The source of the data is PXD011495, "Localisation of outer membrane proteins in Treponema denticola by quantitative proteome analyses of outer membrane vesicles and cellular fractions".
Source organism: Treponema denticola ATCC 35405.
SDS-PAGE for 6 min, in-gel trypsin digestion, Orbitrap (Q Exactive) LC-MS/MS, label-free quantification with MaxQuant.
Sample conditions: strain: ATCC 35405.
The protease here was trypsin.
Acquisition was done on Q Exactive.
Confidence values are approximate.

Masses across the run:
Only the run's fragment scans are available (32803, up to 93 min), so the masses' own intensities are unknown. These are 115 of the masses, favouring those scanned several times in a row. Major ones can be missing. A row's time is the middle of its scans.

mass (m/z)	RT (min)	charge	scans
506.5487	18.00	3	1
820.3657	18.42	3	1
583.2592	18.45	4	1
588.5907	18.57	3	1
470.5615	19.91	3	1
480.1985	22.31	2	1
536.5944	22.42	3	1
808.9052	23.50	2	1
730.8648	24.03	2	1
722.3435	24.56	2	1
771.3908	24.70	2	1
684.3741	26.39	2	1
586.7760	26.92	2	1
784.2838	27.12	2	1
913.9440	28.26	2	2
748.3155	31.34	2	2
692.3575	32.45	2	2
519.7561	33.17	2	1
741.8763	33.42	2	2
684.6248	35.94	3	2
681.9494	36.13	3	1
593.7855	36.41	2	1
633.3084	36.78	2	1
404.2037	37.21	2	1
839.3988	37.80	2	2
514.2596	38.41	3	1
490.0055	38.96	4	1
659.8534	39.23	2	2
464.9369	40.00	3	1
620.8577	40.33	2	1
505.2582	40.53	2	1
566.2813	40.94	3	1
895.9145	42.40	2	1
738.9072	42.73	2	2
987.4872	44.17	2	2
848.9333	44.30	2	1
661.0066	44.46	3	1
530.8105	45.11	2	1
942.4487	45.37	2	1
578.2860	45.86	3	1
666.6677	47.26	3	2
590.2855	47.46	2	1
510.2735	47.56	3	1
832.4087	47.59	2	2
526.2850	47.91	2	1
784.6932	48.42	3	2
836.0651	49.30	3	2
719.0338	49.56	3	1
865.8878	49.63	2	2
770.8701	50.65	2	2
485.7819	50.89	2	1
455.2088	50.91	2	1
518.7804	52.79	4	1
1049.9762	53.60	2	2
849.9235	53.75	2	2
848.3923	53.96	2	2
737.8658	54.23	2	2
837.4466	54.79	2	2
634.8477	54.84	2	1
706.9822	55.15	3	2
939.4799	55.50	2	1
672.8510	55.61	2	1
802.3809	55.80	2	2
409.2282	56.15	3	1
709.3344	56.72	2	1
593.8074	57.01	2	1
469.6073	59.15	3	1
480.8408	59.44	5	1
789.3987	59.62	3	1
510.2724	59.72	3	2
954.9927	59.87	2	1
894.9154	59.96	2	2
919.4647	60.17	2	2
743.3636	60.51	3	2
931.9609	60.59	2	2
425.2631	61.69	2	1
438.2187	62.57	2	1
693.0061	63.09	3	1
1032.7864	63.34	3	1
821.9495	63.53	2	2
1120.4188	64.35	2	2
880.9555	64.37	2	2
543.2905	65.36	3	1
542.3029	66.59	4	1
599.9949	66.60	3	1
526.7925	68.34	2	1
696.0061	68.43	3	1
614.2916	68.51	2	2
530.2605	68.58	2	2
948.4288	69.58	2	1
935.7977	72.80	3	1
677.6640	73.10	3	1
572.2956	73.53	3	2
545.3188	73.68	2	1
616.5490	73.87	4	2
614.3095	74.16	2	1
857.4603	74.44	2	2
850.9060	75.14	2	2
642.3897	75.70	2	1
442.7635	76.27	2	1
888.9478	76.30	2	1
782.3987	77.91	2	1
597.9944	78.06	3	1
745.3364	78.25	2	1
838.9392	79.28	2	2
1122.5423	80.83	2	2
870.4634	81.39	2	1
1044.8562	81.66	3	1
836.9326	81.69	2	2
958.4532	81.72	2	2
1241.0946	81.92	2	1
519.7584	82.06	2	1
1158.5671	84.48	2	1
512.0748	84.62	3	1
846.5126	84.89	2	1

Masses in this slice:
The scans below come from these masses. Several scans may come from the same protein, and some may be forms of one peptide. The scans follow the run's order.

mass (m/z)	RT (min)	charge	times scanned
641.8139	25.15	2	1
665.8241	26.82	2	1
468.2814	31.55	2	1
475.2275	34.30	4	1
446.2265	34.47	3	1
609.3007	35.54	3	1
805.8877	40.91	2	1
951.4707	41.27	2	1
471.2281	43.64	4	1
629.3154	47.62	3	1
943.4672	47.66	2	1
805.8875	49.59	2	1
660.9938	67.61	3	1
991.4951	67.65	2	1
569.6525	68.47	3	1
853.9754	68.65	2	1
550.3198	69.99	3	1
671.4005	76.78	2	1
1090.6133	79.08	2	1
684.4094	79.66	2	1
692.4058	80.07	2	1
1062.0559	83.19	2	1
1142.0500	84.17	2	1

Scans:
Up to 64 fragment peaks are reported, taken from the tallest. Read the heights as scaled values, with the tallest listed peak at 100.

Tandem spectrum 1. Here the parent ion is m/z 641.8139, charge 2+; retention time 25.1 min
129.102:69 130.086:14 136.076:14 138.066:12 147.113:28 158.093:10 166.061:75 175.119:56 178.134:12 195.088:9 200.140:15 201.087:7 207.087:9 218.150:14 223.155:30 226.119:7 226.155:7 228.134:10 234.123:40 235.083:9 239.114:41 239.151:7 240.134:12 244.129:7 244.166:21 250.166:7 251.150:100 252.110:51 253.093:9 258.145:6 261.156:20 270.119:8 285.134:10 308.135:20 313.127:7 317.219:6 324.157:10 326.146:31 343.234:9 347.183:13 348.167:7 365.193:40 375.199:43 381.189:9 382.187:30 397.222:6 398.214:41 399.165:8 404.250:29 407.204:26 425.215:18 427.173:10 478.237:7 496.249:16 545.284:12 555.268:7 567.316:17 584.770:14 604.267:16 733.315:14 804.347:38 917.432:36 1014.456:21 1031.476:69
Top hit: IHNIAENDAER at M+1
Assignment confidence: 0.99
Protein: Oligopeptide/dipeptide ABC transporter, ATP-binding protein (TDE_0397, Q73QP6)
Annotated peaks:
251.150 b2+
1031.476 y9+
175.119 y1+
375.199 y3+
365.193 b3+
804.347 y7+
917.432 y8+
223.155 a2+
1014.456 y9-NH3+
604.267 y5+
733.315 y6+
584.770 y10++
347.183 b3-H2O+
158.093 y1-NH3+
348.167 b3-NH3+

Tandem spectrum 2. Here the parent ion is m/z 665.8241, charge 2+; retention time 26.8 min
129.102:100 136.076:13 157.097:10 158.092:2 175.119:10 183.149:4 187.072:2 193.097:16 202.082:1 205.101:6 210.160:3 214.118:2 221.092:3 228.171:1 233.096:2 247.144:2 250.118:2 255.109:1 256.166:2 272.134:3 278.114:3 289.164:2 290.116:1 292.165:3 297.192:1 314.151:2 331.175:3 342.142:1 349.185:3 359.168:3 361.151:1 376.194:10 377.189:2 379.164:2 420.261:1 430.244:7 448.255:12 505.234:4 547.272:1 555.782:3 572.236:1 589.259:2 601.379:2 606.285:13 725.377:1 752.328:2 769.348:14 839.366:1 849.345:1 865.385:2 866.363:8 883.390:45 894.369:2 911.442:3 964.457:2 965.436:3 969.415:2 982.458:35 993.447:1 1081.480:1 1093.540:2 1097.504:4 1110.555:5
Top hit: GYKVNYTESNR
Assignment confidence: 0.99
Protein: Glycine reductase complex protein GrdD (grdD, Q73R52)
Annotated peaks:
883.390 y7+
982.458 y8+
193.097 a2+
769.348 y6+
606.285 y5+
136.076 imm. Y
448.255 b4+
376.194 y3+
175.119 y1+
866.363 y7-NH3+
430.244 b4-H2O+
1110.555 y9+
505.234 y4+
359.168 y3-NH3+
331.175 b3-H2O+
555.782 y9++
278.114 internal NY
965.436 y8-NH3+
272.134 y2-NH3+
292.165 internal YK
221.092 b2+
349.185 b3+
589.259 y5-NH3+
158.092 y1-NH3+
250.118 internal NY-CO
214.118 internal VN
865.385 y7-H2O+
752.328 y6-NH3+
964.457 y8-H2O+
289.164 y2+
379.164 internal NYT
420.261 a4+
361.151 internal NYT-H2O
547.272 y9-NH3++
228.171 internal KV
202.082 internal SN

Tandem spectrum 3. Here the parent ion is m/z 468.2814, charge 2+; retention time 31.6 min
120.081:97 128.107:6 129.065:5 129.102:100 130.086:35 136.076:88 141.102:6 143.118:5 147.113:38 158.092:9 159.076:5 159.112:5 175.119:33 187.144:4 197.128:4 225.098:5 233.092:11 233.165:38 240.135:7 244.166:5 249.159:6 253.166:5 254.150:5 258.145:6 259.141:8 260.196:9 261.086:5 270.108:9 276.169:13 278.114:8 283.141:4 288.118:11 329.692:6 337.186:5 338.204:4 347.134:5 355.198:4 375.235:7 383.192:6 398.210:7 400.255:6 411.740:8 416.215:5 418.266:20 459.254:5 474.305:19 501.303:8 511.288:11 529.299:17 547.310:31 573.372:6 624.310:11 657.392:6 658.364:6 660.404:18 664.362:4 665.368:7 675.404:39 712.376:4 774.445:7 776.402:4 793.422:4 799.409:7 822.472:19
Top hit: LFKEGTIK
Assignment confidence: 0.99
Protein: Glycine reductase complex protein GrdD (grdD, Q73R52)
Annotated peaks:
129.102 y1-H2O+
120.081 imm. F
675.404 y6+
147.113 y1+
233.165 a2+
130.086 y1-NH3+
547.310 y5+
418.266 y4+
822.472 y7+
529.299 y5-H2O+
276.169 internal FK
288.118 internal EGT
260.196 y2+
270.108 internal EGT-H2O
411.740 y7++
240.135 internal KE-H2O
258.145 internal KE
329.692 y6-NH3++
657.392 y6-H2O+
400.255 y4-H2O+
159.076 internal GT
416.215 internal KEGT
338.204 y6++
Probably mixed in: YNSVVVTR, charge 2, m/z 469.26; its peaks: y1+ 175.119, b2+ 278.114, y3+ 375.235, y4+ 474.305, y5+ 573.372, y6+ 660.404, y7+ 774.445

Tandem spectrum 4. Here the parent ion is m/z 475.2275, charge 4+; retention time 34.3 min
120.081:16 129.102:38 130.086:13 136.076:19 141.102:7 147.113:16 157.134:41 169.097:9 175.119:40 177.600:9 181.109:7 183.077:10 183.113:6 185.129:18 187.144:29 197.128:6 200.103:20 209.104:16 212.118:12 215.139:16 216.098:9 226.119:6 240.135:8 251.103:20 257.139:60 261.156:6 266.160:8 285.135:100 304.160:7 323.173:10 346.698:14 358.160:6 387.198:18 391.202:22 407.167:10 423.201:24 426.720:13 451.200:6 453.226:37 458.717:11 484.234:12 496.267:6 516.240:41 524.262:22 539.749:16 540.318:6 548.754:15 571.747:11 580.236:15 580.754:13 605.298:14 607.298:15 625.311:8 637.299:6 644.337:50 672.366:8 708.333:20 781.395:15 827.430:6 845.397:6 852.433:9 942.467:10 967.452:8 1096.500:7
Top hit: HFPAATLEDAHKEM(ox)ER
Assignment confidence: 0.99
Protein: Glycine reductase complex protein GrdD (grdD, Q73R52)
Annotated peaks:
285.135 b2+
257.139 a2+
644.337 y5-CH4SO+
516.240 y8++
175.119 y1+
453.226 b4+
187.144 internal TL-CO
423.201 y6++
524.262 b5+
391.202 y6-CH4SO++
708.333 y5+
387.198 y3-CH4SO+
120.081 imm. F
215.139 internal TL
209.104 internal AH
607.298 b6-H2O+
781.395 y6-CH4SO+
580.236 y4+
548.754 y9-CH4SO++
605.298 y10-CH4SO++
426.720 y7-CH4SO++
580.754 y9++
484.234 y8-CH4SO++
458.717 y7++
571.747 y9-H2O++
169.097 internal PA
852.433 y7-CH4SO+
266.160 internal HK
240.135 internal PAA
625.311 b6+
181.109 internal AH-CO
1096.500 y9-CH4SO+
304.160 y2+
141.102 internal PA-CO
197.128 internal TL-H2O
637.299 y10++
451.200 y3+
496.267 a5+
358.160 internal LED
845.397 y6+

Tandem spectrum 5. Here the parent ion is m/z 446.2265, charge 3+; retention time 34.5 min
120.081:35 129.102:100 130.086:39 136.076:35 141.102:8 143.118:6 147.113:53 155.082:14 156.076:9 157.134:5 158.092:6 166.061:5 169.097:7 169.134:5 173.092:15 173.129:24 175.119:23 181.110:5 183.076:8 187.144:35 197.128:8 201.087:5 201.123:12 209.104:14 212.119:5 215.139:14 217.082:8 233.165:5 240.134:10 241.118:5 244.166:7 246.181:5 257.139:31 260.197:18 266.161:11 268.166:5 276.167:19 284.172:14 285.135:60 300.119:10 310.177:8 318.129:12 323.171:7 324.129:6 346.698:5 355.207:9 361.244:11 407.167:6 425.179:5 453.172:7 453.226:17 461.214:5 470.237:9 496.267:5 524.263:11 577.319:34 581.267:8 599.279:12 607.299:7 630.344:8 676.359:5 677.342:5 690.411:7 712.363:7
Compared with scan 4, this peptide measures about 561.22 Da lighter. Shared peaks include that scan's b2+, b4+ and b5+. Moved by the same mass: that scan's y5+ to 147.113 (y1+ here), y6+ to 284.172 (y2+ here).
Top hit: HFPAATLEDAHK
Assignment confidence: 0.99
Protein: Glycine reductase complex protein GrdD (grdD, Q73R52)
Annotated peaks:
129.102 y1-H2O+
285.135 b2+
147.113 y1+
130.086 y1-NH3+
120.081 imm. F
257.139 a2+
453.226 b4+
284.172 y2+
599.279 y5+
266.161 y2-H2O+
524.263 b5+
240.134 internal PAA
355.207 y3+
470.237 y4+
581.267 y5-H2O+
712.363 y6+
607.299 b6-H2O+
453.172 internal EDAH
324.129 internal DAH
496.267 a5+

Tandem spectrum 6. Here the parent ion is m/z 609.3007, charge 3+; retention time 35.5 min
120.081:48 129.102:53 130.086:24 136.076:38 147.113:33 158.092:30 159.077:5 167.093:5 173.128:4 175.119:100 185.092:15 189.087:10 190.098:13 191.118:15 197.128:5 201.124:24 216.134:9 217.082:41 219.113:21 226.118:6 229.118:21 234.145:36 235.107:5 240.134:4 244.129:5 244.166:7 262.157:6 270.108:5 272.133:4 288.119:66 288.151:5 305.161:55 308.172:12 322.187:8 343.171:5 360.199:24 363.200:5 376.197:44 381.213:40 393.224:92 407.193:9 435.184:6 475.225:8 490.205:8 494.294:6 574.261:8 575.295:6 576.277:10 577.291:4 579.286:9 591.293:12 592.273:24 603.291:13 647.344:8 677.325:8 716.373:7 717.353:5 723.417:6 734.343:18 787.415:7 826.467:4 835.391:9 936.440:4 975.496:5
Top hit: GREM(ox)ILATTTGTTDANR at M+2
Assignment confidence: 0.90
Protein: Glycine reductase complex protein GrdD (grdD, Q73R52)
Annotated peaks:
175.119 y1+
288.119 internal TDA
158.092 y1-NH3+
360.199 y3+
734.343 y7+
603.291 b5+
576.277 y5+
835.391 y8+
475.225 y4+
490.205 b4+
677.325 y6+
716.373 b6+
787.415 b7+
723.417 b7-CH4SO+
575.295 a5+
343.171 b3+
270.108 internal TDA-H2O
272.133 y2-NH3+
936.440 y9+

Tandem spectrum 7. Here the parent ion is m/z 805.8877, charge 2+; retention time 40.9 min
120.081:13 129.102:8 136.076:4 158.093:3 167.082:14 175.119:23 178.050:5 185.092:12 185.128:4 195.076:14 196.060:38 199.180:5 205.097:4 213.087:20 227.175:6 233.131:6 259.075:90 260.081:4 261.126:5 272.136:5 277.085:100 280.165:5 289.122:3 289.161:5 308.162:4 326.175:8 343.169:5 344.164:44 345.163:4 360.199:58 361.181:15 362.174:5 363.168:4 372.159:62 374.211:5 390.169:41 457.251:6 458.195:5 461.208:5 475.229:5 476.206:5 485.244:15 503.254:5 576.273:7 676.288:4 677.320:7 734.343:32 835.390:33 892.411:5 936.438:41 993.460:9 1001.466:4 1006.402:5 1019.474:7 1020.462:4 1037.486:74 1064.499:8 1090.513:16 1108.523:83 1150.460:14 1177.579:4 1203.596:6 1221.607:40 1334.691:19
Top hit: EM(ox)ILATTTGTTDANR
Assignment confidence: 0.99
Protein: Glycine reductase complex protein GrdD (grdD, Q73R52)
Annotated peaks:
277.085 b2+
259.075 b2-H2O+
1108.523 y11+
1037.486 y10+
372.159 b3-H2O+
360.199 y3+
936.438 y9+
390.169 b3+
1221.607 y12+
835.390 y8+
734.343 y7+
175.119 y1+
213.087 b2-CH4SO+
1334.691 y13+
1090.513 y11-H2O+
485.244 b4-H2O+
576.273 y5+
1019.474 y10-H2O+
677.320 y6+
1203.596 y12-H2O+
227.175 internal IL
233.131 internal M(ox)I-CO
199.180 internal IL-CO
475.229 y4+
272.136 y2-NH3+
261.126 internal M(ox)I
503.254 b4+
343.169 y3-NH3+
374.211 internal M(ox)IL
458.195 y4-NH3+
362.174 a3+
289.161 y2+
1020.462 y10-NH3+
185.128 internal LA
158.093 y1-NH3+

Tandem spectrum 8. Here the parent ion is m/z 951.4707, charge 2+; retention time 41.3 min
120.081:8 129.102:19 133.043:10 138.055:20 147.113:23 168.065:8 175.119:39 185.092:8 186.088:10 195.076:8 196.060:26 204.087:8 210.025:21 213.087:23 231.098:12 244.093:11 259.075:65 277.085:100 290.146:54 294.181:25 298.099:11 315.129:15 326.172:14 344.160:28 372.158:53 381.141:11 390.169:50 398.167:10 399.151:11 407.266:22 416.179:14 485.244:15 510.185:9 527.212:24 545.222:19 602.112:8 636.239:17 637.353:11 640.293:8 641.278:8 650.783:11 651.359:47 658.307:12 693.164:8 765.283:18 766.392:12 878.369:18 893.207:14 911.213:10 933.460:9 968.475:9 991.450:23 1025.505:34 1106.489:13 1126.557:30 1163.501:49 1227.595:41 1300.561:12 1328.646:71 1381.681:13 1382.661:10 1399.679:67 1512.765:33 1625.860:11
Relative to scan 7, the neutral mass is about 291.17 Da heavier. Recurring here: that scan's b2+ and b3+. Moved by the same mass: scan 7's y3+ to 651.359 (y5+ here), y4+ to 766.392 (y6+ here), y6+ to 968.475 (y8+ here), y7+ to 1025.505 (y9+ here), y8+ to 1126.557 (y10+ here).
Top hit: EM(ox)ILATTTGTTDANRYK
Assignment confidence: 0.99
Protein: Glycine reductase complex protein GrdD (grdD, Q73R52)
Annotated peaks:
277.085 b2+
1328.646 y12+
1399.679 y13+
259.075 b2-H2O+
372.158 b3-H2O+
390.169 b3+
651.359 y5+
1227.595 y11+
1025.505 y9+
1512.765 y14+
1126.557 y10+
213.087 b2-CH4SO+
147.113 y1+
129.102 y1-H2O+
485.244 b4-H2O+
326.172 b3-CH4SO+
1381.681 y13-H2O+
766.392 y6+
1625.860 y15+
186.088 internal AN
1382.661 y13-NH3+
968.475 y8+

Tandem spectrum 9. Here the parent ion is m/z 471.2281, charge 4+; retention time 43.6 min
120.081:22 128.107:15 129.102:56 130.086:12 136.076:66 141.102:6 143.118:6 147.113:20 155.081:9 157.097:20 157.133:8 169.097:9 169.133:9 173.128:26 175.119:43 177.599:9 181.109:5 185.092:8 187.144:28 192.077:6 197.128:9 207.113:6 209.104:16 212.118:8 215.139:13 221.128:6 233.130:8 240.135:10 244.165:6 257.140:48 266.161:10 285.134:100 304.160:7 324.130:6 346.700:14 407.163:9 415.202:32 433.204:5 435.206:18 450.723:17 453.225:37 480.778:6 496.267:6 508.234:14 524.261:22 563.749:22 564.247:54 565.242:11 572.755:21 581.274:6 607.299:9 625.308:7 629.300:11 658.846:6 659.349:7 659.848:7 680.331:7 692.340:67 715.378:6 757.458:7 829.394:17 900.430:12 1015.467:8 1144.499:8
Relative to scan 4, the neutral mass is about 16.00 Da lighter. Recurring here: scan 4's b2+, b4+, b5+, b6+, y1+ and y2+. Moved by the same mass, divided by the ion's charge: scan 4's y3+ to 435.206, y4+ to 564.247, y5+ to 692.340, y6+ to 829.394, y6++ to 415.202.
Top hit: HFPAATLEDAHKEMER
Assignment confidence: 0.99
Protein: Glycine reductase complex protein GrdD (grdD, Q73R52)
Annotated peaks:
285.134 b2+
692.340 y5+
564.247 y4+
257.140 a2+
175.119 y1+
453.225 b4+
415.202 y6++
187.144 internal TL-CO
524.261 b5+
120.081 imm. F
563.749 y9-H2O++
572.755 y9++
435.206 y3+
450.723 y7++
829.394 y6+
209.104 internal AH
508.234 y8++
215.139 internal TL
900.430 y7+
629.300 y10++
240.135 internal PAA
266.161 internal HK
197.128 internal TL-H2O
169.097 internal PA
607.299 b6-H2O+
1144.499 y9+
1015.467 y8+
304.160 y2+
625.308 b6+
324.130 internal DAH
496.267 a5+
141.102 internal PA-CO
181.109 internal AH-CO

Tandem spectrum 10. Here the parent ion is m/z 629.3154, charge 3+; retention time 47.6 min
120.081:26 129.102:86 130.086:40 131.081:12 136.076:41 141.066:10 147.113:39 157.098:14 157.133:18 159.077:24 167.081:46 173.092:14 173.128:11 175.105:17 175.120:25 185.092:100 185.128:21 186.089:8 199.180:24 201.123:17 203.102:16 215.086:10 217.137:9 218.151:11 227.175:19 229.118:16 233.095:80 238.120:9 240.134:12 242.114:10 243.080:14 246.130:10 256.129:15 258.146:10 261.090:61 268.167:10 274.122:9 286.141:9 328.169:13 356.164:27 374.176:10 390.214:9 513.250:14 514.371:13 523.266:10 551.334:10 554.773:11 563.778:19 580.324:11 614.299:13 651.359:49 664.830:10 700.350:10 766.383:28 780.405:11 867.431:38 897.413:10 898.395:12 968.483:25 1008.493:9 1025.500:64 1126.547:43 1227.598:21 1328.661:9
Relative to scan 8, this peptide measures about 16.00 Da lighter. Recurring here: that scan's y1+, y5+, y6+, y8+, y9+, y10+, y11+ and y12+. Shifted by that mass: that scan's b2+ to 261.090, b3+ to 374.176.
Top hit: EMILATTTGTTDANRYK
Assignment confidence: 0.99
Protein: Glycine reductase complex protein GrdD (grdD, Q73R52)
Annotated peaks:
185.092 internal TT-H2O
129.102 y1-H2O+
233.095 a2+
1025.500 y9+
261.090 b2+
651.359 y5+
1126.547 y10+
136.076 imm. Y
130.086 y1-NH3+
147.113 y1+
867.431 y7+
766.383 y6+
356.164 b3-H2O+
968.483 y8+
199.180 internal IL-CO
159.077 internal TG
1227.598 y11+
185.128 internal LA
563.778 y10++
227.175 internal IL
157.133 internal LA-CO
203.102 internal TT
173.092 internal AT
243.080 b2-H2O+
513.250 y9++
614.299 y11++
131.081 internal TG-CO
554.773 y10-H2O++
580.324 y4+
141.066 internal TG-H2O
374.176 b3+
664.830 y12++
700.350 y13++
1328.661 y12+
186.089 internal AN

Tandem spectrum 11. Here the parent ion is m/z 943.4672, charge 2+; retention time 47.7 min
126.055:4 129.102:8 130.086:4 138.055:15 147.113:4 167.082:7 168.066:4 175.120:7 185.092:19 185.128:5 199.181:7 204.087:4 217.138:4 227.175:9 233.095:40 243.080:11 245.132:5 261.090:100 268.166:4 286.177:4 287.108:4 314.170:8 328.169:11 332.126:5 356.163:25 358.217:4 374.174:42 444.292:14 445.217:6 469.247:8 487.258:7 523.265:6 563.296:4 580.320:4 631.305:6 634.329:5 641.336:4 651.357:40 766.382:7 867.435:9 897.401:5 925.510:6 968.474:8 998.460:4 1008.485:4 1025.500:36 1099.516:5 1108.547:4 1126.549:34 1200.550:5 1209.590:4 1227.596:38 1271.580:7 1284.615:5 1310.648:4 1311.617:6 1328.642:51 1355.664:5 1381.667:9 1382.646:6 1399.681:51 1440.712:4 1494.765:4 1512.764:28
The same neutral mass as scan 10, in a different charge state and at about the same time. Shared peaks include that scan's y5+, y6+, y7+, y8+, y9+, y10+, y11+ and y12+.
Top hit: EMILATTTGTTDANRYK
Assignment confidence: 0.99
Protein: Glycine reductase complex protein GrdD (grdD, Q73R52)
Annotated peaks:
261.090 b2+
1328.642 y12+
1399.681 y13+
374.174 b3+
233.095 a2+
651.357 y5+
1227.596 y11+
1025.500 y9+
1126.549 y10+
1512.764 y14+
356.163 b3-H2O+
243.080 b2-H2O+
227.175 internal IL
1381.667 y13-H2O+
867.435 y7+
968.474 y8+
129.102 y1-H2O+
469.247 b4-H2O+
766.382 y6+
199.181 internal IL-CO
487.258 b4+
1311.617 y12-NH3+
1382.646 y13-NH3+
245.132 internal MI
185.128 internal LA
634.329 y5-NH3+
1108.547 y10-H2O+
268.166 internal LAT-H2O
358.217 internal MIL
563.296 y4-NH3+
1209.590 y11-H2O+
580.320 y4+
1494.765 y14-H2O+
641.336 b6-H2O+
217.138 internal MI-CO
130.086 y1-NH3+
286.177 internal LAT
147.113 y1+

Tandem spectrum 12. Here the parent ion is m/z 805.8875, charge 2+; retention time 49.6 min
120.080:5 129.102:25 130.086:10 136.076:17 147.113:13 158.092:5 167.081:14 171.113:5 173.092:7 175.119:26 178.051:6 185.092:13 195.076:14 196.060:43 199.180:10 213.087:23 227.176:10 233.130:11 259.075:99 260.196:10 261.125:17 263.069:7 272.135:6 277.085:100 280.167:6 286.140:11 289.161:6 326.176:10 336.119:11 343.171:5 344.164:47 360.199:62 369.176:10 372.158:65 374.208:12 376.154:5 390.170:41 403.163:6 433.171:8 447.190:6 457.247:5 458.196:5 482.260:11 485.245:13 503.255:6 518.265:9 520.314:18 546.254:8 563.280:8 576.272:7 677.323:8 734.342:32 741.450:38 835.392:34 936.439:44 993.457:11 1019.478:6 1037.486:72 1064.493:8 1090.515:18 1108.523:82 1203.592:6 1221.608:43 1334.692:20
The same precursor as scan 7, but 9 min later. Recurring here: scan 7's y6+, y7+, y8+, y9+, y10+, y11+, y12+ and y13+.
Top hit: EM(ox)ILATTTGTTDANR
Assignment confidence: 0.99
Protein: Glycine reductase complex protein GrdD (grdD, Q73R52)
Annotated peaks:
277.085 b2+
259.075 b2-H2O+
1108.523 y11+
1037.486 y10+
372.158 b3-H2O+
360.199 y3+
936.439 y9+
1221.608 y12+
390.170 b3+
835.392 y8+
734.342 y7+
175.119 y1+
213.087 b2-CH4SO+
1334.692 y13+
1090.515 y11-H2O+
261.125 internal M(ox)I
485.245 b4-H2O+
374.208 internal M(ox)IL
233.130 internal M(ox)I-CO
199.180 internal IL-CO
227.176 internal IL
546.254 y11-NH3++
677.323 y6+
576.272 y5+
173.092 internal AT
1019.478 y10-H2O+
1203.592 y12-H2O+
503.255 b4+
289.161 y2+
272.135 y2-NH3+
343.171 y3-NH3+
458.196 y4-NH3+
158.092 y1-NH3+

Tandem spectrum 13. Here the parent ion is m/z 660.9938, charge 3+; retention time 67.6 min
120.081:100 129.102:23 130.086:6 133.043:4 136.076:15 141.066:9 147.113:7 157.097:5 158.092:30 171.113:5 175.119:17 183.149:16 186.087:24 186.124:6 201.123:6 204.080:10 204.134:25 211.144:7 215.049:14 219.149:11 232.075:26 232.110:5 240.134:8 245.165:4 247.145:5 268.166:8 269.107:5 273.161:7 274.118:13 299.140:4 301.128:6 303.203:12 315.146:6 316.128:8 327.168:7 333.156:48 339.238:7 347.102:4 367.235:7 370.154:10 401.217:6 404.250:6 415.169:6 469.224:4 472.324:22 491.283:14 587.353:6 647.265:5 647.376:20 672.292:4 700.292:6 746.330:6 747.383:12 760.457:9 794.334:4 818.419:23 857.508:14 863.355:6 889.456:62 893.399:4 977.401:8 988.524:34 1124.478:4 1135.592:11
Top hit: AC(cam)VTMHYNFPLGVSTVGK
Assignment confidence: 0.99
Protein: Glycine reductase complex protein GrdD (grdD, Q73R52)
Annotated peaks:
120.081 imm. F
232.075 b2+
204.134 y2+
129.102 y1-H2O+
647.376 y7+
136.076 imm. Y
857.508 y9+
491.283 y5+
303.203 y3+
204.080 a2+
370.154 internal TMH
760.457 y8+
268.166 internal PLG
977.401 b8+
147.113 y1+
367.235 internal PLGV
404.250 y4+
700.292 b6+
130.086 y1-NH3+
863.355 b7+
186.124 y2-H2O+
672.292 a6+
469.224 internal VTMH
133.043 imm. C(cam)

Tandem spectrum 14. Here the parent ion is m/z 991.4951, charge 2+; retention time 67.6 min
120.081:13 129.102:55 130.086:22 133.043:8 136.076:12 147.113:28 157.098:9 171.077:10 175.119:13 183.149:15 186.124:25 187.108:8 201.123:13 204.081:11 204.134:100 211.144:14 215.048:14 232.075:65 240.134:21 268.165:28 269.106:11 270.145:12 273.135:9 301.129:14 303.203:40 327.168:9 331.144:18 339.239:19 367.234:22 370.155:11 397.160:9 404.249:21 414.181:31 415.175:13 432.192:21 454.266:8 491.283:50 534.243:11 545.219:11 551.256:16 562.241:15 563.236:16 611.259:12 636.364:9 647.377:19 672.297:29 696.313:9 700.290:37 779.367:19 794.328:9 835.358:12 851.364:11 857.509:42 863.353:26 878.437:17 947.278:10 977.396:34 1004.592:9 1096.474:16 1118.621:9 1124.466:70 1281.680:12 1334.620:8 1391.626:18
Top hit: AC(cam)VTMHYNFPLGVSTVGK at M+1
Assignment confidence: 0.90
Protein: Glycine reductase complex protein GrdD (grdD, Q73R52)
Annotated peaks:
204.134 y2+
1124.466 b9+
232.075 b2+
129.102 y1-H2O+
491.283 y5+
857.509 y9+
303.203 y3+
700.290 b6+
977.396 b8+
414.181 b4-H2O+
672.297 a6+
268.165 internal PLG
147.113 y1+
863.353 b7+
186.124 y2-H2O+
367.234 internal PLGV
130.086 y1-NH3+
404.249 y4+
432.192 b4+
647.377 y7+
331.144 b3+
1391.626 b12+
1096.474 a9+
563.236 b5+
562.241 internal HYNF
183.149 internal PL-CO
301.129 internal HY
211.144 internal PL
120.081 imm. F
415.175 internal HYN
201.123 internal VT
1281.680 y12+
611.259 b10++
136.076 imm. Y
835.358 a7+
269.106 internal MH
370.155 internal TMH
545.219 b5-H2O+
204.081 a2+
1118.621 y11+
273.135 internal HY-CO
696.313 b12++
157.098 internal GV
133.043 imm. C(cam)
454.266 internal PLGVS
187.108 y2-NH3+

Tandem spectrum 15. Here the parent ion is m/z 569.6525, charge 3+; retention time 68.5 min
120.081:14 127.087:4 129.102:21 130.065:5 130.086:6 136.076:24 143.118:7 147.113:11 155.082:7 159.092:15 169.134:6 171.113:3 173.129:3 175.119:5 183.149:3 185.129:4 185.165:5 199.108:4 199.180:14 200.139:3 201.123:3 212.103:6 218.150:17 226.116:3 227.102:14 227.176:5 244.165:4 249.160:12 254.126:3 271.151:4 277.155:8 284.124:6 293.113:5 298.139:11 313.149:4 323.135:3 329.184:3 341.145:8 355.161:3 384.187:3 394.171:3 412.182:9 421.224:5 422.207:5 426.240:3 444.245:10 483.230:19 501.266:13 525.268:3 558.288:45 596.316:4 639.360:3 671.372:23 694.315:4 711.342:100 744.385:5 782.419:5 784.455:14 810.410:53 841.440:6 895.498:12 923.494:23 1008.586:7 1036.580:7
Top hit: RNPDLDVILIGGPEAK
Assignment confidence: 0.99
Protein: Glycine reductase complex protein GrdD (grdD, Q73R52)
Annotated peaks:
711.342 b6+
810.410 b7+
558.288 y6+
923.494 b8+
671.372 y7+
129.102 y1-H2O+
483.230 b4+
218.150 y2+
199.180 internal IL-CO
227.102 internal PE
784.455 y8+
501.266 y5+
895.498 a8+
147.113 y1+
298.139 internal PEA
444.245 y4+
341.145 internal GGPE
143.118 internal IG-CO
1008.586 a9+
1036.580 b9+
155.082 internal GP
284.124 internal GPE
212.103 internal NP
130.086 y1-NH3+
227.176 internal IL
782.419 a7+
271.151 b2+
694.315 b6-NH3+
596.316 b5+
199.108 internal PE-CO
127.087 internal GP-CO
201.123 y2-NH3+
355.161 internal GPEA
200.139 y2-H2O+
329.184 y3-H2O+
171.113 internal IG
254.126 b2-NH3+

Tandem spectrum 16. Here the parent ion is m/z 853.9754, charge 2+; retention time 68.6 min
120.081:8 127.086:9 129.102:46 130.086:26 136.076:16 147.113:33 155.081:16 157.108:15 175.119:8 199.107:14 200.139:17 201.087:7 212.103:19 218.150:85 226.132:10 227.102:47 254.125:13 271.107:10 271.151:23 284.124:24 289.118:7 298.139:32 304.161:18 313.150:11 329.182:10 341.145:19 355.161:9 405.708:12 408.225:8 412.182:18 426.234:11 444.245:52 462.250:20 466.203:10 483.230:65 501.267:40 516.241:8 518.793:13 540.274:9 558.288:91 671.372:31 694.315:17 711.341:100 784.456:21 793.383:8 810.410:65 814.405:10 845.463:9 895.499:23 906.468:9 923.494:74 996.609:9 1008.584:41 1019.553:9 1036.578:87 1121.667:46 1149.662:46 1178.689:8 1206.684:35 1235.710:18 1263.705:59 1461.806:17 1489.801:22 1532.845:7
The same neutral mass as scan 15, at another charge and at about the same time. Shared peaks include that scan's b9+, y1+, y2+, y4+, y5+, y6+, y7+ and y8+.
Top hit: RNPDLDVILIGGPEAK
Assignment confidence: 0.99
Protein: Glycine reductase complex protein GrdD (grdD, Q73R52)
Annotated peaks:
711.341 b6+
558.288 y6+
1036.578 b9+
218.150 y2+
923.494 b8+
483.230 b4+
810.410 b7+
1263.705 b12+
444.245 y4+
227.102 internal PE
1149.662 b10+
129.102 y1-H2O+
1121.667 a10+
1008.584 a9+
501.267 y5+
1206.684 b11+
147.113 y1+
298.139 internal PEA
671.372 y7+
130.086 y1-NH3+
284.124 internal GPE
271.151 b2+
895.499 a8+
1489.801 b14+
784.456 y8+
462.250 b8++
212.103 internal NP
341.145 internal GGPE
1235.710 a12+
694.315 b6-NH3+
200.139 y2-H2O+
1461.806 a14+
155.081 internal GP
199.107 internal PE-CO
254.125 b2-NH3+
518.793 b9++
426.234 y4-H2O+
329.182 y3-H2O+
466.203 b4-NH3+
906.468 b8-NH3+
540.274 y6-H2O+
845.463 precursor-NH3++
996.609 y10+
1019.553 b9-NH3+
127.086 internal GP-CO
355.161 internal GPEA
793.383 b7-NH3+
1178.689 a11+
201.087 internal EA

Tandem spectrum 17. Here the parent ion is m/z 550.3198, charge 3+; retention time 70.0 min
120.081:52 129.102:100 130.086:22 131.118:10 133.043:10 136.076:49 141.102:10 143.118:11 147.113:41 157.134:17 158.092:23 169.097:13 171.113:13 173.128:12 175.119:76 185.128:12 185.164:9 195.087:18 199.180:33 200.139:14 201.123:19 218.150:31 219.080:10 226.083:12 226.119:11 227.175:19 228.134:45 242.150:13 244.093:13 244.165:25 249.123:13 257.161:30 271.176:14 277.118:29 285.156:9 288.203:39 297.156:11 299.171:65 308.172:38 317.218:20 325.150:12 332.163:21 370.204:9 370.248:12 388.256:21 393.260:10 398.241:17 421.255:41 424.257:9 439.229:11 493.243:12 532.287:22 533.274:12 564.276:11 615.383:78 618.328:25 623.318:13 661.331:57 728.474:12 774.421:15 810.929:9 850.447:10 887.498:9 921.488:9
Top hit: YKAM(ox)LLNAIGGIAVAK
Assignment confidence: 0.99
Protein: Glycine reductase complex protein GrdD (grdD, Q73R52)
Annotated peaks:
129.102 y1-H2O+
615.383 y7+
299.171 internal LNA
136.076 imm. Y
228.134 internal IGG
147.113 y1+
218.150 y2+
130.086 y1-NH3+
332.163 internal AM(ox)L
388.256 y4+
317.218 y3+
201.123 y2-NH3+
200.139 y2-H2O+
242.150 internal AIG
623.318 b5+
728.474 y8+
370.248 y4-H2O+
850.447 b7+
921.488 b8+

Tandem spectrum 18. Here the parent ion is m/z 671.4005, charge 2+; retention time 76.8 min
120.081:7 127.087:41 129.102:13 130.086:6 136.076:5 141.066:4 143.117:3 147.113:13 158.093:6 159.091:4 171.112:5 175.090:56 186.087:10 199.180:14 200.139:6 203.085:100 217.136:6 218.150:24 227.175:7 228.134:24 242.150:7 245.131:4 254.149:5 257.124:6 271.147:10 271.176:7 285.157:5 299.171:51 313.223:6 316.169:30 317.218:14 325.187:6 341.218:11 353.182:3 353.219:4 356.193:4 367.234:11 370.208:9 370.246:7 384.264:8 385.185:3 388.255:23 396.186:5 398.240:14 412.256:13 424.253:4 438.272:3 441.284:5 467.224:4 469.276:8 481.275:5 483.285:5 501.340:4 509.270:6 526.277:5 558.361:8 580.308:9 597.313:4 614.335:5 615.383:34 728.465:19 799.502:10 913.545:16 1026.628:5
Compared with scan 17, the neutral mass is about 307.15 Da lighter. Shared peaks include scan 17's y1+, y2+, y3+, y4+, y7+ and y8+. Moved by the same mass: scan 17's b5+ to 316.169 (b3+ here), b8+ to 614.335 (b6+ here).
Top hit: AMLLNAIGGIAVAK
Assignment confidence: 0.99
Protein: Glycine reductase complex protein GrdD (grdD, Q73R52)
Annotated peaks:
203.085 b2+
175.090 a2+
299.171 internal LNA
615.383 y7+
316.169 b3+
218.150 y2+
228.134 internal LN
388.255 y4+
728.465 y8+
913.545 y10+
199.180 internal LL-CO
317.218 y3+
412.256 internal LLNA
147.113 y1+
129.102 y1-H2O+
341.218 internal LLN
799.502 y9+
186.087 internal NA
558.361 y6+
370.246 y4-H2O+
227.175 internal LL
242.150 internal AIG
200.139 y2-H2O+
130.086 y1-NH3+
158.093 internal NA-CO
217.136 internal ML-CO
1026.628 y11+
171.112 internal IG
614.335 b6+
356.193 internal NAIG
245.131 internal ML
501.340 y5+
143.117 internal IG-CO

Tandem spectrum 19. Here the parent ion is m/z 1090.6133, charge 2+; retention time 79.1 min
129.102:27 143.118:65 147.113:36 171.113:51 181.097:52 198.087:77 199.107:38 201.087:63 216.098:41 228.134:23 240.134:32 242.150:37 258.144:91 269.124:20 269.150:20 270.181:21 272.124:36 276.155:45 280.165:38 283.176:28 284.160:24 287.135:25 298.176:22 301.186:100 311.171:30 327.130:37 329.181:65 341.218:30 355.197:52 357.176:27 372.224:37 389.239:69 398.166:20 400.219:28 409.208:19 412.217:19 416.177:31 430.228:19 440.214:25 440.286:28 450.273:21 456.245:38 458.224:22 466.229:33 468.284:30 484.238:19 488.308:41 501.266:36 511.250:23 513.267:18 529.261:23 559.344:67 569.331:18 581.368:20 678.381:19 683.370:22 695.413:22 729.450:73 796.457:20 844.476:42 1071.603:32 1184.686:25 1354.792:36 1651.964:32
Top hit: ASGIAEPTVGLLNIDGIAVIEK
Assignment confidence: 0.99
Protein: Glycine reductase complex protein GrdD (grdD, Q73R52)
Annotated peaks:
301.186 a4+
258.144 y2-H2O+
198.087 b3-H2O+
729.450 y7+
389.239 y3+
559.344 y5+
329.181 b4+
355.197 internal PTVG
276.155 y2+
844.476 y8+
216.098 b3+
488.308 y4+
280.165 internal PTV-H2O
456.245 internal LNID
372.224 a5+
242.150 internal GIA
501.266 a6+
1354.792 y13+
147.113 y1+
1071.603 y10+
1651.964 y16+
468.284 internal PTVGL
341.218 internal LLN
311.171 b4-H2O+
400.219 b5+
357.176 internal DGIA
129.102 y1-H2O+
1184.686 y11+
511.250 b6-H2O+
529.261 b6+
298.176 internal PTV
270.181 internal VGL
581.368 internal PTVGLL

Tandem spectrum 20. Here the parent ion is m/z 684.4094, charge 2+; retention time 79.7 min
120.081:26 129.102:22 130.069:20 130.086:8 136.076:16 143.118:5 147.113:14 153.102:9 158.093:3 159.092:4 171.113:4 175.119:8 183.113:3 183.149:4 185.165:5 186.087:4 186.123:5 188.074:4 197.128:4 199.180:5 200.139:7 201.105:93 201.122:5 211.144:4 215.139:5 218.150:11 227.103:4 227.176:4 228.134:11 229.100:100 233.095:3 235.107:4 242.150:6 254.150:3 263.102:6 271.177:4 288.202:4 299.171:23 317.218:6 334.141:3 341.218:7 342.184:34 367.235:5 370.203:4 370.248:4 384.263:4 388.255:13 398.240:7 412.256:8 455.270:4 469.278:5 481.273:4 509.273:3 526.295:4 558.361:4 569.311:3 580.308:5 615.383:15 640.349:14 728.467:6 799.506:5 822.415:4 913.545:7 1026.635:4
Against scan 18, the neutral mass is about 26.02 Da heavier. Shared peaks include that scan's y3+, y4+, y6+, y7+, y8+, y9+, y10+ and y11+. Moved by the same mass: that scan's b2+ to 229.100, b3+ to 342.184, b6+ to 640.349.
Top hit: (+26)-AMLLNAIGGIAVAK
Assignment confidence: 0.90
Protein: Glycine reductase complex protein GrdD (grdD, Q73R52)
Annotated peaks:
229.100 b2+
201.105 a2+
342.184 b3+
299.171 internal LNA
129.102 y1-H2O+
615.383 y7+
147.113 y1+
640.349 b6+
388.255 y4+
228.134 internal LN
218.150 y2+
412.256 internal LLNA
130.086 y1-NH3+
913.545 y10+
341.218 internal LLN
200.139 y2-H2O+
728.467 y8+
242.150 internal AIG
317.218 y3+
799.506 y9+
199.180 internal LL-CO
201.122 y2-NH3+
143.118 internal IG-CO
186.087 internal NA
171.113 internal IG
227.176 internal LL
558.361 y6+
1026.635 y11+
455.270 b4+
158.093 internal NA-CO
569.311 b5+

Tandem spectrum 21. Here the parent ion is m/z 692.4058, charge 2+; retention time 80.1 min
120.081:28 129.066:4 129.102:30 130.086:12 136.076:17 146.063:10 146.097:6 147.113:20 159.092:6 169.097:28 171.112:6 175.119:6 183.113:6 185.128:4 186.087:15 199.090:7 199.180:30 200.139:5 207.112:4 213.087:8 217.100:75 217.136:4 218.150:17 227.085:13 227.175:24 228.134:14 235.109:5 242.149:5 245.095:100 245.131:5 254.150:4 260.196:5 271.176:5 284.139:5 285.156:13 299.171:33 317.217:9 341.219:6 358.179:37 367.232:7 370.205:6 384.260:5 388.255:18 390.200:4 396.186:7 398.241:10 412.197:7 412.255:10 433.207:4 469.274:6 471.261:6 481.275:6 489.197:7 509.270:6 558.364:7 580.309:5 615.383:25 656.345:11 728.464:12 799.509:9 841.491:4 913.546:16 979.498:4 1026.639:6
Relative to scan 20, this peptide measures about 15.99 Da heavier. Recurring here: scan 20's y3+, y4+, y6+, y7+, y8+, y9+, y10+ and y11+. Moved by the same mass: that scan's b2+ to 245.095, b3+ to 358.179, b4+ to 471.261, b6+ to 656.345.
Top hit: (+26)-AM(ox)LLNAIGGIAVAK
Assignment confidence: 0.90
Protein: Glycine reductase complex protein GrdD (grdD, Q73R52)
Annotated peaks:
245.095 b2+
217.100 a2+
358.179 b3+
299.171 internal LNA
199.180 internal LL-CO
129.102 y1-H2O+
615.383 y7+
227.175 internal LL
147.113 y1+
388.255 y4+
218.150 y2+
913.546 y10+
186.087 internal NA
228.134 internal LN
227.085 b2-H2O+
728.464 y8+
130.086 y1-NH3+
656.345 b6+
412.255 internal LLNA
799.509 y9+
317.217 y3+
558.364 y6+
1026.639 y11+
341.219 internal LLN
171.112 internal IG
471.261 b4+
242.149 internal AIG
200.139 y2-H2O+
185.128 internal AI

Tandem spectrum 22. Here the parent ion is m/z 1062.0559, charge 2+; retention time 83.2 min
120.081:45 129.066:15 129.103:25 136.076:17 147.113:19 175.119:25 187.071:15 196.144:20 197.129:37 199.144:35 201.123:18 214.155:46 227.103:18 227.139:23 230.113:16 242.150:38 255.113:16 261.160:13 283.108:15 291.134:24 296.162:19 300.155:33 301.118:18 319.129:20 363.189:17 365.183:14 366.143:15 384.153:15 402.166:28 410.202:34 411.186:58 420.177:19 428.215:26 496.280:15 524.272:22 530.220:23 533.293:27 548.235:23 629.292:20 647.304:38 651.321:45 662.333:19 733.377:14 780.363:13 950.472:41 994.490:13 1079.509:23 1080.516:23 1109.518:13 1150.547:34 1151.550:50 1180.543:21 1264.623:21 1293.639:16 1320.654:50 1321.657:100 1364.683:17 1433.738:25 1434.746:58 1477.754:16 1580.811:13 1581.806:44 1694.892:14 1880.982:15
Top hit: QIADLFLGLAEGLEGGSFAGR at M+2
Assignment confidence: 0.99
Protein: Glycine reductase complex protein GrdD (grdD, Q73R52)
Annotated peaks:
1321.657 y14+ 13C
1434.746 y15+ 13C
411.186 b4-NH3+
1151.550 y12+ 13C
1320.654 y14+
214.155 a2+
651.321 y7+
120.081 imm. F
1581.806 y16+ 13C
950.472 y10+
242.150 b2+
1150.547 y12+
410.202 b4-H2O+
300.155 internal IAD
428.215 b4+
1433.738 y15+
175.119 y1+
1080.516 y11+ 13C
1079.509 y11+
524.272 b5-NH3+
296.162 b3-NH3+
1580.811 y16+
780.363 y8+

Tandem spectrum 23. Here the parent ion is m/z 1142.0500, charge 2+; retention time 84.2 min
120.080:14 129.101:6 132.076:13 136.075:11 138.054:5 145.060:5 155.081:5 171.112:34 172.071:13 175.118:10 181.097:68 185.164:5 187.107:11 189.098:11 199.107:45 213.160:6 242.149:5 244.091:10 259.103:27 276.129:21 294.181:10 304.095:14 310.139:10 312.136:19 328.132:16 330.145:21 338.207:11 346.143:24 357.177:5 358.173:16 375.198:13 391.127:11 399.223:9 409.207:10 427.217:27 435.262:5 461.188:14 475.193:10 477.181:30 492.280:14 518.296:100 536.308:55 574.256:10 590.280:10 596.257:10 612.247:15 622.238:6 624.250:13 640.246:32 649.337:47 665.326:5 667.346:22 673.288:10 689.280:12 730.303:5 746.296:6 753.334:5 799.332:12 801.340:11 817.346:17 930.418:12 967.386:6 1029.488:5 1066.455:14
Top hit: not identified

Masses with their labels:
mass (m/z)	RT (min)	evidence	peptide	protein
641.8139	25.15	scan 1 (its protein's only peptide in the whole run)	IHNIAENDAER at M+1	Oligopeptide/dipeptide ABC transporter, ATP-binding protein (Q73QP6) (rests on one peptide)
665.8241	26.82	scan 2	GYKVNYTESNR	grdD
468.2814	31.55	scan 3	LFKEGTIK	grdD
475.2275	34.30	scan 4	HFPAATLEDAHKEM(ox)ER	grdD
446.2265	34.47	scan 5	HFPAATLEDAHK	grdD
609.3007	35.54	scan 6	GREM(ox)ILATTTGTTDANR at M+2	grdD
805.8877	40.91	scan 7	EM(ox)ILATTTGTTDANR	grdD
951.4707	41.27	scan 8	EM(ox)ILATTTGTTDANRYK	grdD
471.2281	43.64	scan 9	HFPAATLEDAHKEMER	grdD
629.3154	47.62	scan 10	EMILATTTGTTDANRYK	grdD
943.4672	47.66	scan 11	EMILATTTGTTDANRYK	grdD
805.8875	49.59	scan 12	EM(ox)ILATTTGTTDANR	grdD
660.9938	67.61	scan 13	AC(cam)VTMHYNFPLGVSTVGK	grdD
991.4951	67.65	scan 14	AC(cam)VTMHYNFPLGVSTVGK at M+1	grdD
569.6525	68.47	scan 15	RNPDLDVILIGGPEAK	grdD
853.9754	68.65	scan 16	RNPDLDVILIGGPEAK	grdD
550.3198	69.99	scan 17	YKAM(ox)LLNAIGGIAVAK	grdD
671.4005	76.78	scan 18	AMLLNAIGGIAVAK	grdD
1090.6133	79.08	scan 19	ASGIAEPTVGLLNIDGIAVIEK	grdD
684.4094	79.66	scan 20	(+26)-AMLLNAIGGIAVAK	grdD
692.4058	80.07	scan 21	(+26)-AM(ox)LLNAIGGIAVAK	grdD
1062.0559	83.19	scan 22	QIADLFLGLAEGLEGGSFAGR at M+2	grdD
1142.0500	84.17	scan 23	unknown	-

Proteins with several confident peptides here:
- Scans 2, 3, 4, 5, 6, 7, 8, 9, 10, 11, 12, 13, 14, 15, 16, 17, 18, 19, 20, 21 and 22: 13 peptides of Glycine reductase complex protein GrdD (grdD, Q73R52). These scans cover residues 6-26, 53-68, 72-113, 120-174 and 183-193 of its 384 residues.